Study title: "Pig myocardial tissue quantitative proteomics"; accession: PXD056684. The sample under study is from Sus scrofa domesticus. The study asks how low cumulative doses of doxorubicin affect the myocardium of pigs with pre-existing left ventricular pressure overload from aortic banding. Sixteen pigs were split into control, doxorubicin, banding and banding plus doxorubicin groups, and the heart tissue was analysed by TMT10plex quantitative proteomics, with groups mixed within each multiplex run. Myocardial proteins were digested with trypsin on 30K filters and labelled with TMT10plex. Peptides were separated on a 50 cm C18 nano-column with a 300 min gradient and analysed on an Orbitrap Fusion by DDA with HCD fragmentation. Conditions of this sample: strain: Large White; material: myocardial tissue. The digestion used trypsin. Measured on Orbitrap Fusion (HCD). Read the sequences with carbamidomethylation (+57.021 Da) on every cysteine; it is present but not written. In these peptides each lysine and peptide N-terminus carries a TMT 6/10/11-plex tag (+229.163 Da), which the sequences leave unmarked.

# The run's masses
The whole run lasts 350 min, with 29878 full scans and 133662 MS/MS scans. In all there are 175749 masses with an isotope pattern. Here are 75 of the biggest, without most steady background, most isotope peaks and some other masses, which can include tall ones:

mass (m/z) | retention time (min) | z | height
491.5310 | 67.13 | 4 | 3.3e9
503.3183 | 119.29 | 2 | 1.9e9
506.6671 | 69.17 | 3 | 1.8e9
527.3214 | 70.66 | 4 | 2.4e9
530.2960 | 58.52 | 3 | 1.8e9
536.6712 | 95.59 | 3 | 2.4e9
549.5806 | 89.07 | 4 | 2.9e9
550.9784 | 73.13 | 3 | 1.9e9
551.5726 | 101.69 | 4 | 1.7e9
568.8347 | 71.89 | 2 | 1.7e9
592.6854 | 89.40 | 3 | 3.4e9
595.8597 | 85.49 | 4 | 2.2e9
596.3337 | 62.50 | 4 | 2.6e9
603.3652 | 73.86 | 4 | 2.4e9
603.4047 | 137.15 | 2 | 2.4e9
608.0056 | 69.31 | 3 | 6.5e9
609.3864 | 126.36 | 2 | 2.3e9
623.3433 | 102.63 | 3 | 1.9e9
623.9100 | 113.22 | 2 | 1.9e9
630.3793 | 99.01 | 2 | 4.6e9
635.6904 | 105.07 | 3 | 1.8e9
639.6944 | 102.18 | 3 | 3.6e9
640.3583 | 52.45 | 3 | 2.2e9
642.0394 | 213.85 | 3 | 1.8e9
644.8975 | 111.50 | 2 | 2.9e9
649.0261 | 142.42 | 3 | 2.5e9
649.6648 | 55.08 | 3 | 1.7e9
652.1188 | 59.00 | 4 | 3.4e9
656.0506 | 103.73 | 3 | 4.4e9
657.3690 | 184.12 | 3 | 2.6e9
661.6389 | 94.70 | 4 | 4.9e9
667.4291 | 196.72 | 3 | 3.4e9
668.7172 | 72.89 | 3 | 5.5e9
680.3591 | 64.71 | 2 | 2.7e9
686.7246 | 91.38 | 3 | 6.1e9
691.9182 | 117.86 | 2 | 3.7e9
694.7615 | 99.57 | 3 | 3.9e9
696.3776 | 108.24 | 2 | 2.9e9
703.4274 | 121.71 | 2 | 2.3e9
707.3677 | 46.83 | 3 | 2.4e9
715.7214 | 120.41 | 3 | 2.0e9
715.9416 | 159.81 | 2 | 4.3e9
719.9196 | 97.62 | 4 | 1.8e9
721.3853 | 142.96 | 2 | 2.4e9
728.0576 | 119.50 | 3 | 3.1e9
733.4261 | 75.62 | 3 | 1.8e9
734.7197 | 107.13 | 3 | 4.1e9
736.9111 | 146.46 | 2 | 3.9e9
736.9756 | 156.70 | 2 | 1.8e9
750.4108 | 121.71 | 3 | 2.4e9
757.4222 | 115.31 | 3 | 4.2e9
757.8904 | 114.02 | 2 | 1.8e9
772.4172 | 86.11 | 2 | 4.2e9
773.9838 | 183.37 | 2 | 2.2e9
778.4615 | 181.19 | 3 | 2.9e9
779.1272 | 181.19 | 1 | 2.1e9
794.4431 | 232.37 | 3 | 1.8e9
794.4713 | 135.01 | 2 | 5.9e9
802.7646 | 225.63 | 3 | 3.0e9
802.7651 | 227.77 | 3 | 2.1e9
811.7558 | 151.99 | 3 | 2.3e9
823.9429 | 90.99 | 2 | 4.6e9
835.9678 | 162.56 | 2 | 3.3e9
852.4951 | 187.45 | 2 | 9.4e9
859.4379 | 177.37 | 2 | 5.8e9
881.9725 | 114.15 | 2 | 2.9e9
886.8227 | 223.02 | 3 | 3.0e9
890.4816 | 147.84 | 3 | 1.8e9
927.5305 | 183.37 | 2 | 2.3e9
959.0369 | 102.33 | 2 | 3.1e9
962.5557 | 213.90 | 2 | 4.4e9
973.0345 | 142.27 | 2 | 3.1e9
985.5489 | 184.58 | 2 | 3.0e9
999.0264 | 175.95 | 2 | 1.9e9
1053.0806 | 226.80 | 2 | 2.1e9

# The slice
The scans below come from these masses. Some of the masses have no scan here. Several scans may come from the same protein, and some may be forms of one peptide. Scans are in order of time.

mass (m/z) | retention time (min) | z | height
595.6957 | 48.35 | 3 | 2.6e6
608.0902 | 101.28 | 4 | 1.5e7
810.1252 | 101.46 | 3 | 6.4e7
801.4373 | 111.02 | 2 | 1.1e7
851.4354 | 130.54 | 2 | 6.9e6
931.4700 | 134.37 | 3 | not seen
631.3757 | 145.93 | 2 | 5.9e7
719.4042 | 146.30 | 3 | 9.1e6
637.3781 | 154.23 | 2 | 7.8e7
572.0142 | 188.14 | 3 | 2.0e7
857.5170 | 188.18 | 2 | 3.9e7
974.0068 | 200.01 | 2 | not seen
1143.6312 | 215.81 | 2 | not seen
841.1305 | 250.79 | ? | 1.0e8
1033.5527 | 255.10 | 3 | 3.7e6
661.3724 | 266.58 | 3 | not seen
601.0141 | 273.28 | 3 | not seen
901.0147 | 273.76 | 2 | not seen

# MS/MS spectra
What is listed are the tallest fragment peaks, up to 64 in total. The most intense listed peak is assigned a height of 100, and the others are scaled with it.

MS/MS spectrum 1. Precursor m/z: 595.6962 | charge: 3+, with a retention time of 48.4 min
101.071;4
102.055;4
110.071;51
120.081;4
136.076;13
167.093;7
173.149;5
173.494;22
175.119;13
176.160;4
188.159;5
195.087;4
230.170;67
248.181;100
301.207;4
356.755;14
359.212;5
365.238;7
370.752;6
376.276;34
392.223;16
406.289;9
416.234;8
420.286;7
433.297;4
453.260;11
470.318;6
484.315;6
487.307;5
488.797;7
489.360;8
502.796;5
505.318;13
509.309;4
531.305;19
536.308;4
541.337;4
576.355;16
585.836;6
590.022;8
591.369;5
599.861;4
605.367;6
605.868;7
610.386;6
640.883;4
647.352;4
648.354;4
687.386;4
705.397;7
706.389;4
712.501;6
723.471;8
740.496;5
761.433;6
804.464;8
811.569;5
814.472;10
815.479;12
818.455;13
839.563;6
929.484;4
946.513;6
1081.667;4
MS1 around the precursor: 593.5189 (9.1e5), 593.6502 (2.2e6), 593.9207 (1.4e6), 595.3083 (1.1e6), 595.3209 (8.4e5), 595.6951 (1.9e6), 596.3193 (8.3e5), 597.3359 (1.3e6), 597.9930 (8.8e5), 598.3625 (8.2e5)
Proposed peptide: RLQLVQGGQAEK
Chance of being right: 99%
From: Phenylalanine--tRNA ligase alpha subunit (FARSA, A0A8D1XVD5)
Assigned peaks:
m/z 101.071: Imm-Q
m/z 102.055: Imm-E
m/z 230.170: cleaved tag
m/z 370.752: b4^2+
m/z 376.276: y1
m/z 420.286: b5^2+
m/z 484.315: b6^2+
m/z 487.307: y2-H2O
m/z 505.318: y2
m/z 541.337: b8^2+
m/z 576.355: y3
m/z 590.022: prec-NH3^3+
m/z 605.367: b9^2+
m/z 605.868: b9^2+ isotope
m/z 610.386: b3-NH3
m/z 640.883: b10^2+
m/z 687.386: y4-NH3
m/z 712.501: a4
m/z 723.471: b4-NH3
m/z 740.496: b4
m/z 761.433: y5
m/z 811.569: a5
m/z 818.455: y6
m/z 839.563: b5
m/z 929.484: y7-NH3
m/z 946.513: y7
m/z 1081.667: b8

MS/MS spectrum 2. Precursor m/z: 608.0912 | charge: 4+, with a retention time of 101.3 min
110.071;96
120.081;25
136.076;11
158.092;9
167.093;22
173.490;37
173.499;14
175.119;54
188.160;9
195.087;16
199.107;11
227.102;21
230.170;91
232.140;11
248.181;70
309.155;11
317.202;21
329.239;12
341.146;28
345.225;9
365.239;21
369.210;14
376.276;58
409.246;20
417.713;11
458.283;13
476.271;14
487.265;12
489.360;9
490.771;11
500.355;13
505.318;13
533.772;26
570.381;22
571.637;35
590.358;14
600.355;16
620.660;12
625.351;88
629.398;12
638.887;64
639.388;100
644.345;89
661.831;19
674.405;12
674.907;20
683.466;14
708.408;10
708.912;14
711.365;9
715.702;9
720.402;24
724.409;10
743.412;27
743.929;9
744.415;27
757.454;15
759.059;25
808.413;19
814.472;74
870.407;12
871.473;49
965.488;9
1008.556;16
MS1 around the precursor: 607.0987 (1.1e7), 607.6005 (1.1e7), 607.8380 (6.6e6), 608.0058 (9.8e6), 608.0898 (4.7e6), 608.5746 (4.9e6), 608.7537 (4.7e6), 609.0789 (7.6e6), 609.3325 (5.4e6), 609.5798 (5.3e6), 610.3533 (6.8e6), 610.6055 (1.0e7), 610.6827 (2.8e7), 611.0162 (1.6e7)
Proposed peptide: KVLETEEQ(deam)AAFPVGGAAPR
Chance of being right: 35%
Alternative assignments: KVLETEEQAAFPVGGAAPR selected as M+1 (prob. 10%); other (prob. 55%)
From: Amine oxidase (A0A480YBM4), if the peptide is right
Assigned peaks (best match):
m/z 120.081: Imm-F
m/z 158.092: y1-NH3
m/z 175.119: y1
m/z 230.170: cleaved tag
m/z 708.912: b8^2+
m/z 724.409: y8
m/z 744.415: b9^2+
m/z 871.473: y9
m/z 1008.556: b15^2+

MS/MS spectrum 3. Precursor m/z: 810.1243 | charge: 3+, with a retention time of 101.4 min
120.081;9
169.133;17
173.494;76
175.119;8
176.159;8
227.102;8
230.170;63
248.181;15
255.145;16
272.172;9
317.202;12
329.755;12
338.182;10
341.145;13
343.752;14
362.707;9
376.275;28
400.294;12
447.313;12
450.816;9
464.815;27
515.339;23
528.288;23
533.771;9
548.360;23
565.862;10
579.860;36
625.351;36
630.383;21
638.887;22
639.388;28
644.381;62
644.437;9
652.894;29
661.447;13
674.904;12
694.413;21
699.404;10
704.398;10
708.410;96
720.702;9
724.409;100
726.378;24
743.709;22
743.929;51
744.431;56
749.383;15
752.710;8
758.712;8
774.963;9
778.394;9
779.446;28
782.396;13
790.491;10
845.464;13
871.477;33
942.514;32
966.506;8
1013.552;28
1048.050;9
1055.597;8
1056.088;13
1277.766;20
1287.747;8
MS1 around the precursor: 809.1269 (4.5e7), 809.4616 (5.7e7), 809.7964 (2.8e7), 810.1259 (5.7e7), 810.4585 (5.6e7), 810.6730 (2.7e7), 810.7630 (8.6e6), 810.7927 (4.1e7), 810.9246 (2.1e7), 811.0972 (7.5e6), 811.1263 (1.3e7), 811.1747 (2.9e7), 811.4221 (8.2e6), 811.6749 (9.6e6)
Proposed peptide: KVLETEEQAAFPVGGAAPR
Chance of being right: 99%
From: Amine oxidase (A0A480YBM4)
Assigned peaks:
m/z 120.081: Imm-F
m/z 175.119: y1
m/z 230.170: cleaved tag
m/z 255.145: y2-NH3
m/z 272.172: y2
m/z 343.752: b2^2+
m/z 362.707: y8^2+
m/z 400.294: b3^2+
m/z 464.815: b4^2+
m/z 515.339: b5^2+
m/z 528.288: y6
m/z 579.860: b6^2+
m/z 644.381: b7^2+
m/z 699.404: b8-H2O^2+
m/z 708.410: b8^2+
m/z 724.409: y8
m/z 743.929: b9^2+
m/z 744.431: b9^2+ isotope
m/z 779.446: b10^2+
m/z 871.477: y9
m/z 942.514: y10
m/z 1013.552: y11
m/z 1287.747: b7

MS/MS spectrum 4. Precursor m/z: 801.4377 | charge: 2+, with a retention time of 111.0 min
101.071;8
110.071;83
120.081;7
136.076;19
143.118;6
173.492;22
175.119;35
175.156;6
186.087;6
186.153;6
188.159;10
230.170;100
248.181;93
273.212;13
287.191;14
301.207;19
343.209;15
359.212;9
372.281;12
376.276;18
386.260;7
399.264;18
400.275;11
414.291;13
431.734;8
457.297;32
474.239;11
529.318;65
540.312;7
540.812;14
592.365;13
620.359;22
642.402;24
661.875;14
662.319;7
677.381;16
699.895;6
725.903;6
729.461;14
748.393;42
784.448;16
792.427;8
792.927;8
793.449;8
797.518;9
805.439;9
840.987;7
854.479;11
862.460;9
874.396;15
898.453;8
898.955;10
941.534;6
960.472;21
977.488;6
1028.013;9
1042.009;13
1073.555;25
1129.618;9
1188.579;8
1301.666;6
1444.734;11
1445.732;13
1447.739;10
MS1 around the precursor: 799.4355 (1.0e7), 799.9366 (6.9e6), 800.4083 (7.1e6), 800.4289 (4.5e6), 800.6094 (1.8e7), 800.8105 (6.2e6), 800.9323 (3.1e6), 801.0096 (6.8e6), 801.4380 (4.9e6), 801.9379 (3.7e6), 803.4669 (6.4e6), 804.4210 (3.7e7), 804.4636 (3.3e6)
Proposed peptide: AIDLPN(deam)GASLSSAR
Chance of being right: 85%
Alternative assignments: other (prob. 15%)
From: sn-1-specific diacylglycerol lipase ABHD11 (A0A8D0ZIS6)
Assigned peaks:
m/z 175.119: y1
m/z 230.170: cleaved tag
m/z 273.212: a1
m/z 301.207: b1
m/z 414.291: b2
m/z 529.318: b3
m/z 642.402: b4
m/z 748.393: y8
m/z 792.427: prec-H2O^2+
m/z 792.927: prec-NH3^2+
m/z 854.479: b6
m/z 960.472: y10
m/z 1073.555: y11
m/z 1188.579: y12
m/z 1301.666: y13

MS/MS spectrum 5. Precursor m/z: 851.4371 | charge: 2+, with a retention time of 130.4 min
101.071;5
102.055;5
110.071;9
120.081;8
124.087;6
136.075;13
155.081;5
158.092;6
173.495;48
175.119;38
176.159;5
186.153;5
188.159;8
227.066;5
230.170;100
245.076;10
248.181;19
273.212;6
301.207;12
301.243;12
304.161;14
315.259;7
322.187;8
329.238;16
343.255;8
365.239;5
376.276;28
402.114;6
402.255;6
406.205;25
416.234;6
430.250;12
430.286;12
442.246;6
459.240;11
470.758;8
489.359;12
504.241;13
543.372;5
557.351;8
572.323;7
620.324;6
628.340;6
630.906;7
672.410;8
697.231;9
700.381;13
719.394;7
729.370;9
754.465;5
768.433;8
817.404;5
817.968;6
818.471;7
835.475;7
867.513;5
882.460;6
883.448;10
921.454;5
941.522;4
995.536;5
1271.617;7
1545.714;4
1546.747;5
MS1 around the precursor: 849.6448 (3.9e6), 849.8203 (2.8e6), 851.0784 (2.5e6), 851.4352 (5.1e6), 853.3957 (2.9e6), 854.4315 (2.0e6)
Proposed peptide: GEFGVYLVSDGSSR
Chance of being right: 80%
Alternative assignments: other (prob. 20%)
From: NADH dehydrogenase [ubiquinone] iron-sulfur protein 2, mitochondrial (A0A480XQH6), if the peptide is right
Assigned peaks:
m/z 102.055: Imm-E
m/z 120.081: Imm-F
m/z 136.075: Imm-Y
m/z 158.092: y1-NH3
m/z 175.119: y1
m/z 230.170: cleaved tag
m/z 406.205: y4
m/z 416.234: b2
m/z 620.324: b4
m/z 719.394: b5
m/z 882.460: b6
m/z 995.536: b7

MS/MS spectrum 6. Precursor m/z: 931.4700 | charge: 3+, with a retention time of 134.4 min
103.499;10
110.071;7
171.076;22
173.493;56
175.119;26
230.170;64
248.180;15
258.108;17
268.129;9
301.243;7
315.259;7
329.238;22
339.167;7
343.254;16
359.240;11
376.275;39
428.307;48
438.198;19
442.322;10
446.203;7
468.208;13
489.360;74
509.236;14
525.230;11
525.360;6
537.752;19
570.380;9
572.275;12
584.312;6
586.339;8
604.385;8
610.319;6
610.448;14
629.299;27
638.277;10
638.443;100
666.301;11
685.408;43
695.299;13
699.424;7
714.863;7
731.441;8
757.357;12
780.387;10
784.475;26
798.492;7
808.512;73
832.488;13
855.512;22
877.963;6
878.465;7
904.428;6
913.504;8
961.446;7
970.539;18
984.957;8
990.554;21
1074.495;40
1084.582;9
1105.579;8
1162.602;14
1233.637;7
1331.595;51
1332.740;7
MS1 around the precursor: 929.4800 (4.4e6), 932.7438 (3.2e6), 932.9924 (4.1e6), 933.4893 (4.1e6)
Proposed peptide: VVPLP(ox)GP(ox)P(ox)GAEGLP(ox)GSP(ox)GFQGPQGDR
Chance of being right: 75%
Alternative assignments: other (prob. 25%)
From: Collagen alpha-1(IV) chain isoform 1 preproprotein (A0A480S5B8), if the peptide is right
Assigned peaks:
m/z 175.119: y1
m/z 230.170: cleaved tag
m/z 258.108: GAE internal
m/z 301.243: a1
m/z 329.238: b1
m/z 428.307: b2
m/z 446.203: P(ox)GFQ internal
m/z 525.230: P(ox)GP(ox)P(ox)GA internal
m/z 525.360: b3
m/z 537.752: y10^2+
m/z 572.275: y5
m/z 610.448: a4
m/z 629.299: y6
m/z 638.443: b4
m/z 666.301: y13^2+
m/z 757.357: y7
m/z 808.512: b6
m/z 904.428: y8
m/z 961.446: y9
m/z 1074.495: y10
m/z 1331.595: y13

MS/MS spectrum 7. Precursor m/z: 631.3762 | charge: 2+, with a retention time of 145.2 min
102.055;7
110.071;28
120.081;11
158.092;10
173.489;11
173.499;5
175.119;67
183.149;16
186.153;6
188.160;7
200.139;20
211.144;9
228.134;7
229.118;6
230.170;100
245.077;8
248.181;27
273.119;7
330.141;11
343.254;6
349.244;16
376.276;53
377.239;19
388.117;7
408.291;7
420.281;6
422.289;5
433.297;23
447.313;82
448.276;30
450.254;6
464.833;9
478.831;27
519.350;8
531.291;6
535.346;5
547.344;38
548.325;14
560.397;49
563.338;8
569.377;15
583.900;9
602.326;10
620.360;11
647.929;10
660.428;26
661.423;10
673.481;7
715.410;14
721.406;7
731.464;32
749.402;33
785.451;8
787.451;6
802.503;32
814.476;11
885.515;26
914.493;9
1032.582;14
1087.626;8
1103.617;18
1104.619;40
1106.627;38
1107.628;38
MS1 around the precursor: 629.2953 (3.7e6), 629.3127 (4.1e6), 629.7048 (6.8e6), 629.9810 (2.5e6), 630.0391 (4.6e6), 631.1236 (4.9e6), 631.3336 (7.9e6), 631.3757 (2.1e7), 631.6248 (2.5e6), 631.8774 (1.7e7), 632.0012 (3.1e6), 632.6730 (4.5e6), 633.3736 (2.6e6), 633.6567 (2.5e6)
Proposed peptide: FVAIGPTTAR
Chance of being right: 40%
Alternative assignments: FAVIGPTTAR (prob. 10%); other (prob. 50%)
From: Uroporphyrinogen-III synthase (UROS, A0A8D1BFM9), if the peptide is right
Assigned peaks (best match):
m/z 120.081: Imm-F
m/z 158.092: y1-NH3
m/z 175.119: y1
m/z 230.170: cleaved tag
m/z 349.244: a1
m/z 377.239: b1
m/z 519.350: a3
m/z 547.344: b3
m/z 602.326: y6
m/z 660.428: b4
m/z 715.410: y7
m/z 885.515: y9
m/z 1087.626: b9

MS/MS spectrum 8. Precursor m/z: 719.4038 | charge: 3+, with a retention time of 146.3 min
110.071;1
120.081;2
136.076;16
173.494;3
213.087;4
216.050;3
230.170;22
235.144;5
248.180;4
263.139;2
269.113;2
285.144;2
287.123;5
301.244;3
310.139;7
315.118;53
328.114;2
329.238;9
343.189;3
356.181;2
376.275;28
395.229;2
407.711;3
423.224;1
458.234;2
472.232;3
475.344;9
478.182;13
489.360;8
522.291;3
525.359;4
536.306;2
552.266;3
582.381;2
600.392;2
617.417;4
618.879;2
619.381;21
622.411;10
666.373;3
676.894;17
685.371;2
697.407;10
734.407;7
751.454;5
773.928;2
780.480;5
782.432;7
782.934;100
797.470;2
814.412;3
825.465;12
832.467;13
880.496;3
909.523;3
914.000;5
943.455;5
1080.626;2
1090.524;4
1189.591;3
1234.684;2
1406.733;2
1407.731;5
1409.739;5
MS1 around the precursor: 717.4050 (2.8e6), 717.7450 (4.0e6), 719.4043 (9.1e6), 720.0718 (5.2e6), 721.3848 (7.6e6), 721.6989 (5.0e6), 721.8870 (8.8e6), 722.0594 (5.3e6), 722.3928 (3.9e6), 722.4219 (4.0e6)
Proposed peptide: VPVGDQPPDIEYQIK
Chance of being right: 99%
From: Dynamin-2 (A0A481AK06)
Assigned peaks:
m/z 136.076: Imm-Y
m/z 230.170: cleaved tag
m/z 301.244: a1
m/z 310.139: PPD internal
m/z 329.238: b1
m/z 376.275: y1
m/z 423.224: PPDI internal
m/z 489.360: y2
m/z 525.359: b3
m/z 552.266: PPDIE internal
m/z 582.381: b4
m/z 600.392: y3-NH3
m/z 617.417: y3
m/z 666.373: y9^2+
m/z 697.407: b5
m/z 780.480: y4
m/z 797.470: a6
m/z 825.465: b6
m/z 909.523: y5
m/z 1234.684: y8

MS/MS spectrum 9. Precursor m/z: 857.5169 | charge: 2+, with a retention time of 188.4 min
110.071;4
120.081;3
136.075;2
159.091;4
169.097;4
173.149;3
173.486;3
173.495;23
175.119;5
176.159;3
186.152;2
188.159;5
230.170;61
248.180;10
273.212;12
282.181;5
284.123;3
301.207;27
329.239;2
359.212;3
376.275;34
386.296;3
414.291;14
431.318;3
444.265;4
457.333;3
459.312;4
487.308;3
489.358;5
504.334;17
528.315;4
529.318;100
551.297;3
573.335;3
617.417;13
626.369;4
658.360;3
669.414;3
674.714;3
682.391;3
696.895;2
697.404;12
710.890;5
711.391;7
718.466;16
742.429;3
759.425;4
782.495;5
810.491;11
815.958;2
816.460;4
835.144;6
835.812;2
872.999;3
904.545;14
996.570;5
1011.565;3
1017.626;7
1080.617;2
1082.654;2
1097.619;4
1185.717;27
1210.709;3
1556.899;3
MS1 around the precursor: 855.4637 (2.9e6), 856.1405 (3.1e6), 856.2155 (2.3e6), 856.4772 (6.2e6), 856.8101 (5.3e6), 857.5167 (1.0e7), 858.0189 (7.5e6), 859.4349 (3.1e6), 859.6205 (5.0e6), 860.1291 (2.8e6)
Proposed peptide: ALDPALWTIQK
Chance of being right: 99%
From: Amine oxidase (A0A480YBM4)
Assigned peaks:
m/z 159.091: Imm-W
m/z 169.097: PA internal
m/z 230.170: cleaved tag
m/z 273.212: a1
m/z 282.181: PAL internal
m/z 284.123: DPA internal
m/z 301.207: b1
m/z 376.275: y1
m/z 386.296: a2
m/z 414.291: b2
m/z 444.265: y5-NH3^2+
m/z 487.308: y2-NH3
m/z 504.334: y2
m/z 529.318: b3
m/z 617.417: y3
m/z 626.369: b4
m/z 669.414: a5
m/z 682.391: PALWTI internal
m/z 697.404: b5
m/z 718.466: y4
m/z 782.495: a6
m/z 810.491: b6
m/z 904.545: y5
m/z 996.570: b7
m/z 1017.626: y6
m/z 1097.619: b8
m/z 1185.717: y8
m/z 1210.709: b9

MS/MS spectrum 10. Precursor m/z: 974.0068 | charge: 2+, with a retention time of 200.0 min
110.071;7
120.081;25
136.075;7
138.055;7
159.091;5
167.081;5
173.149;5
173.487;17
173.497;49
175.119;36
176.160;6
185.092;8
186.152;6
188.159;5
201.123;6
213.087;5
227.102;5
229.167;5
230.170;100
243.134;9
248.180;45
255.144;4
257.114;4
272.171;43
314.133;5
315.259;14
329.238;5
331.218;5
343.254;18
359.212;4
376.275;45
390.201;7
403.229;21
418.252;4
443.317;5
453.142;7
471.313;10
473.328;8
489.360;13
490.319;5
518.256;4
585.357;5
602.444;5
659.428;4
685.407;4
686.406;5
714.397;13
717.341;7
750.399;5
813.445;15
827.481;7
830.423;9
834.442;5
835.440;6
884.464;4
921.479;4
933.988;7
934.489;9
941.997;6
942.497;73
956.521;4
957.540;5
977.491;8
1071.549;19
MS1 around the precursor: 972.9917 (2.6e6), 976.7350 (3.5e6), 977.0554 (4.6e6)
Proposed peptide: no confident match
Part of the spectrum fits: LQNEIEDLM(ox)VDVER, 2+, precursor 974.50. Ions: y1 175.119, y3 403.229, b2 471.313, y4 518.256, b3 585.357, b4 714.397, b5 827.481, b6 956.521, b7 1071.549

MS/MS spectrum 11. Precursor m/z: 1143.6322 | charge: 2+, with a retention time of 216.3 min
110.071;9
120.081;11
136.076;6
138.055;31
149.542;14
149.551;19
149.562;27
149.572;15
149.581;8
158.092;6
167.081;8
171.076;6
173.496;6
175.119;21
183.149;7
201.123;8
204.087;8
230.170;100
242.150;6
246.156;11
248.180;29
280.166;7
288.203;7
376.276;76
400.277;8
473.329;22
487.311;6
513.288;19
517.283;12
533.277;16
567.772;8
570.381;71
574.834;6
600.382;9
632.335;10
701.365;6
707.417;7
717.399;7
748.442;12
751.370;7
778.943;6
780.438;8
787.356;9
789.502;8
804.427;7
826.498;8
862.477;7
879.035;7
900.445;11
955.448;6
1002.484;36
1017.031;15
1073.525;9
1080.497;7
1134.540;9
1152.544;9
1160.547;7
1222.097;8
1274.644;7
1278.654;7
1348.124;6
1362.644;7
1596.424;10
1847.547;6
Proposed peptide: PADNCIFSVELQLPPK
Chance of being right: 99%
From: Amine oxidase (A0A480YBM4)
Assigned peaks:
m/z 120.081: Imm-F
m/z 230.170: cleaved tag
m/z 376.276: y1
m/z 473.329: y2
m/z 513.288: b3
m/z 570.381: y3
m/z 787.356: b5
m/z 900.445: b6
m/z 1134.540: b8
m/z 1362.644: b10

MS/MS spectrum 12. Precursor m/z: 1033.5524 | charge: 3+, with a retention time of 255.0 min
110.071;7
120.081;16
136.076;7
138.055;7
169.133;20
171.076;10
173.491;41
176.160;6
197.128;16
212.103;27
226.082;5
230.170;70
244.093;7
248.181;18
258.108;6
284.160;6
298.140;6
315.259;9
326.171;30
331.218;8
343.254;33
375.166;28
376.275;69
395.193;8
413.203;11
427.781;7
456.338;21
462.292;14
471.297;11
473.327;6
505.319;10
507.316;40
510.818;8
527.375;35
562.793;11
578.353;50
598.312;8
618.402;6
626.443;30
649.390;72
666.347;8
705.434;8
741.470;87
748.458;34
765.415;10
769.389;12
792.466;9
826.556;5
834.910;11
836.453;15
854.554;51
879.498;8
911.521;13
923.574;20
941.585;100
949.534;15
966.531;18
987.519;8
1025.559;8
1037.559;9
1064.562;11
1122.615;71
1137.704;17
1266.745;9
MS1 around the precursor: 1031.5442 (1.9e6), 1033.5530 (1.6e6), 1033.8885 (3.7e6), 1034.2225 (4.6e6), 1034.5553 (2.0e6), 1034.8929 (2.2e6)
Proposed peptide: LIAVDISPVESTSSSNFPNYVAAMK
Chance of being right: 99%
From: sn-1-specific diacylglycerol lipase ABHD11 (A0A8D0ZIS6)
Assigned peaks:
m/z 120.081: Imm-F
m/z 136.076: Imm-Y
m/z 169.133: PV-CO internal
m/z 197.128: PV internal
m/z 212.103: PN internal
m/z 230.170: cleaved tag
m/z 284.160: SPV internal
m/z 315.259: a1
m/z 326.171: PVE internal
m/z 343.254: b1
m/z 375.166: PNY internal
m/z 376.275: y1
m/z 413.203: DISP internal
m/z 456.338: b2
m/z 507.316: y2
m/z 527.375: b3
m/z 578.353: y3
m/z 626.443: b4
m/z 649.390: y4
m/z 741.470: b5
m/z 748.458: y5
m/z 826.556: a6
m/z 854.554: b6
m/z 911.521: y6
m/z 923.574: b7-H2O
m/z 941.585: b7
m/z 1025.559: y7
m/z 1122.615: y8
m/z 1137.704: b9
m/z 1266.745: b10

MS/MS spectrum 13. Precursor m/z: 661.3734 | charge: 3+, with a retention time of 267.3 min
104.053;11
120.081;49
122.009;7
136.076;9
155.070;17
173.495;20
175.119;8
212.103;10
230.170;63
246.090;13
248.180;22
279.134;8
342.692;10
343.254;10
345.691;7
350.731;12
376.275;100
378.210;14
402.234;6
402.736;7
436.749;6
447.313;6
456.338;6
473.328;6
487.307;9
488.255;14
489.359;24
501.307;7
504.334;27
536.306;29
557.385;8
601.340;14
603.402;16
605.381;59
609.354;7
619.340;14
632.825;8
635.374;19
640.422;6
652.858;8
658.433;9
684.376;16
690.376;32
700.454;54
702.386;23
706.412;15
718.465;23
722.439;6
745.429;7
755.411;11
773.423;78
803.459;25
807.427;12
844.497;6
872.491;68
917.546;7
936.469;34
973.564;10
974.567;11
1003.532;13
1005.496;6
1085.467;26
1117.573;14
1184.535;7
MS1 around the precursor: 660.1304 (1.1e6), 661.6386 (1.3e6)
Proposed peptide: EELTAVMNFLTQK
Chance of being right: 99%
From: Amine oxidase (A0A480YBM4)
Assigned peaks:
m/z 104.053: Imm-M
m/z 120.081: Imm-F
m/z 230.170: cleaved tag
m/z 246.090: MN internal
m/z 350.731: y4-H2O^2+
m/z 376.275: y1
m/z 487.307: y2-NH3
m/z 488.255: b2
m/z 504.334: y2
m/z 601.340: b3
m/z 605.381: y3
m/z 684.376: b4-H2O
m/z 700.454: y4-H2O
m/z 702.386: b4
m/z 718.465: y4
m/z 745.429: a5
m/z 755.411: b5-H2O
m/z 773.423: b5
m/z 844.497: a6
m/z 872.491: b6
m/z 1003.532: b7
m/z 1117.573: b8

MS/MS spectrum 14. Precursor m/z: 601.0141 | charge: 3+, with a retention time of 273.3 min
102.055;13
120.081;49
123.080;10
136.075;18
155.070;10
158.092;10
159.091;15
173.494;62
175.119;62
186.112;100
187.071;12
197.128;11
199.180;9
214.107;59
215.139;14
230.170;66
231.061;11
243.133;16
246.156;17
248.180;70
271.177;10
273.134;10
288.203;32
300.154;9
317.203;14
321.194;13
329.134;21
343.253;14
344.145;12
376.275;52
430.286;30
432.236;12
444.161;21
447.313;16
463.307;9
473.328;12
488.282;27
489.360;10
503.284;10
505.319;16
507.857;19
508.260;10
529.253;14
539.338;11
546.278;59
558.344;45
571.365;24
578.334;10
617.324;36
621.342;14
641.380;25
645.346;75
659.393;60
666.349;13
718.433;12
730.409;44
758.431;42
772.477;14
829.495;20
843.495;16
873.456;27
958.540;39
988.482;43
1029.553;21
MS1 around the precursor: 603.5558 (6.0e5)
Proposed peptide: SLQTLGEIIEAELR
Chance of being right: 99%
From: Phenylalanine--tRNA ligase alpha subunit (FARSA, A0A8D1XVD5)
Assigned peaks:
m/z 102.055: Imm-E
m/z 158.092: y1-NH3
m/z 175.119: y1
m/z 230.170: cleaved tag
m/z 271.177: y2-NH3
m/z 288.203: y2
m/z 300.154: LGE internal
m/z 317.203: b1
m/z 430.286: b2
m/z 488.282: y4
m/z 558.344: b3
m/z 617.324: y5
m/z 641.380: b4-H2O
m/z 659.393: b4
m/z 730.409: y6
m/z 772.477: b5
m/z 829.495: b6
m/z 843.495: y7
m/z 958.540: b7
m/z 1029.553: y9

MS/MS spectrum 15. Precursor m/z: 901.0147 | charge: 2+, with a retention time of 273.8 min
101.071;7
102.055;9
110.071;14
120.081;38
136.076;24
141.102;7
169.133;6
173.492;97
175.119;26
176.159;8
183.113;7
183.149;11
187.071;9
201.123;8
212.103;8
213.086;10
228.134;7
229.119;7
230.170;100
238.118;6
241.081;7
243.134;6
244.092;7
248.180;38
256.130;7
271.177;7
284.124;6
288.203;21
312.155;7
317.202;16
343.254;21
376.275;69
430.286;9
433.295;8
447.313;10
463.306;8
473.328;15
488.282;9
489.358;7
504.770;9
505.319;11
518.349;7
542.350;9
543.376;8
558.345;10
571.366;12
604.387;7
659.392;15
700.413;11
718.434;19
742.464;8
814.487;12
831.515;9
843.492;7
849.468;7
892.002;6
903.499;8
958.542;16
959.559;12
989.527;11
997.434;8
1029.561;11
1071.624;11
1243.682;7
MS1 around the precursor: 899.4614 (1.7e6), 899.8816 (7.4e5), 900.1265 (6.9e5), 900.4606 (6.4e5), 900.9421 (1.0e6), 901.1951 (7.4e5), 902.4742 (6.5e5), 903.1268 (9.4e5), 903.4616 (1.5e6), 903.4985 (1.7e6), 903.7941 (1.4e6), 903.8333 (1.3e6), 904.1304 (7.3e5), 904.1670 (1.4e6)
The same neutral mass as scan 14, at another charge and at about the same time. The peaks in common include scan 14's b3, b4, b7, y1, y2, y4, y7 and y9.
Proposed peptide: SLQTLGEIIEAELR
Chance of being right: 99%
From: Phenylalanine--tRNA ligase alpha subunit (FARSA, A0A8D1XVD5)
Assigned peaks:
m/z 101.071: Imm-Q
m/z 102.055: Imm-E
m/z 175.119: y1
m/z 230.170: cleaved tag
m/z 271.177: y2-NH3
m/z 288.203: y2
m/z 317.202: b1
m/z 430.286: b2
m/z 488.282: y4
m/z 558.345: b3
m/z 659.392: b4
m/z 843.492: y7
m/z 892.002: prec-H2O^2+
m/z 958.542: b7
m/z 1029.561: y9
m/z 1071.624: b8
m/z 1243.682: y11

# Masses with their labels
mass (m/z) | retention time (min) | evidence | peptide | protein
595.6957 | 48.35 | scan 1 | RLQLVQGGQAEK | FARSA
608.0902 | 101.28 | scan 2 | KVLETEEQ(deam)AAFPVGGAAPR (only a guess) | Amine oxidase (A0A480YBM4), if the peptide is right
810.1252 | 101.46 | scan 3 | KVLETEEQAAFPVGGAAPR | Amine oxidase (A0A480YBM4)
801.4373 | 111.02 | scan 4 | AIDLPN(deam)GASLSSAR | sn-1-specific diacylglycerol lipase ABHD11 (A0A8D0ZIS6)
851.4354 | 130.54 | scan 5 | GEFGVYLVSDGSSR (uncertain) | NADH dehydrogenase [ubiquinone] iron-sulfur protein 2, mitochondrial (A0A480XQH6), if the peptide is right
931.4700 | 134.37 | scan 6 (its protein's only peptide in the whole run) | VVPLP(ox)GP(ox)P(ox)GAEGLP(ox)GSP(ox)GFQGPQGDR (uncertain) | Collagen alpha-1(IV) chain isoform 1 preproprotein (A0A480S5B8), if the peptide is right (rests on one peptide)
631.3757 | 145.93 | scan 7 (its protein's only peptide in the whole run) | FVAIGPTTAR (only a guess) | UROS, if the peptide is right (rests on one peptide)
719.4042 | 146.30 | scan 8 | VPVGDQPPDIEYQIK | Dynamin-2 (A0A481AK06)
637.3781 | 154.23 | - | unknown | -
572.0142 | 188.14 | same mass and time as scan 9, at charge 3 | ALDPALWTIQK | Amine oxidase (A0A480YBM4)
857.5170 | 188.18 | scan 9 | ALDPALWTIQK | Amine oxidase (A0A480YBM4)
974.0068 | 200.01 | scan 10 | unknown | -
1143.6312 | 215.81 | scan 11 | PADNCIFSVELQLPPK | Amine oxidase (A0A480YBM4)
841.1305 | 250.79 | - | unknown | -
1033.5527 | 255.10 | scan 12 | LIAVDISPVESTSSSNFPNYVAAMK | sn-1-specific diacylglycerol lipase ABHD11 (A0A8D0ZIS6)
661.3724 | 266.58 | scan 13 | EELTAVMNFLTQK | Amine oxidase (A0A480YBM4)
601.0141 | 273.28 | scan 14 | SLQTLGEIIEAELR | FARSA
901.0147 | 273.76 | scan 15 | SLQTLGEIIEAELR | FARSA

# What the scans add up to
- Scans 1, 14 and 15: 2 peptides of Phenylalanine--tRNA ligase alpha subunit (FARSA, A0A8D1XVD5). These scans cover residues 43-56 and 139-150 of its 544 residues.
- Scans 3, 9, 11 and 13: 4 peptides of Amine oxidase (A0A480YBM4). These scans cover residues 118-130, 143-158, 305-315 and 619-637 of its 815 residues. Scan 2 may belong here too.
- Scans 4 and 12: 2 peptides of sn-1-specific diacylglycerol lipase ABHD11 (A0A8D0ZIS6). These scans cover residues 157-195 of its 311 residues.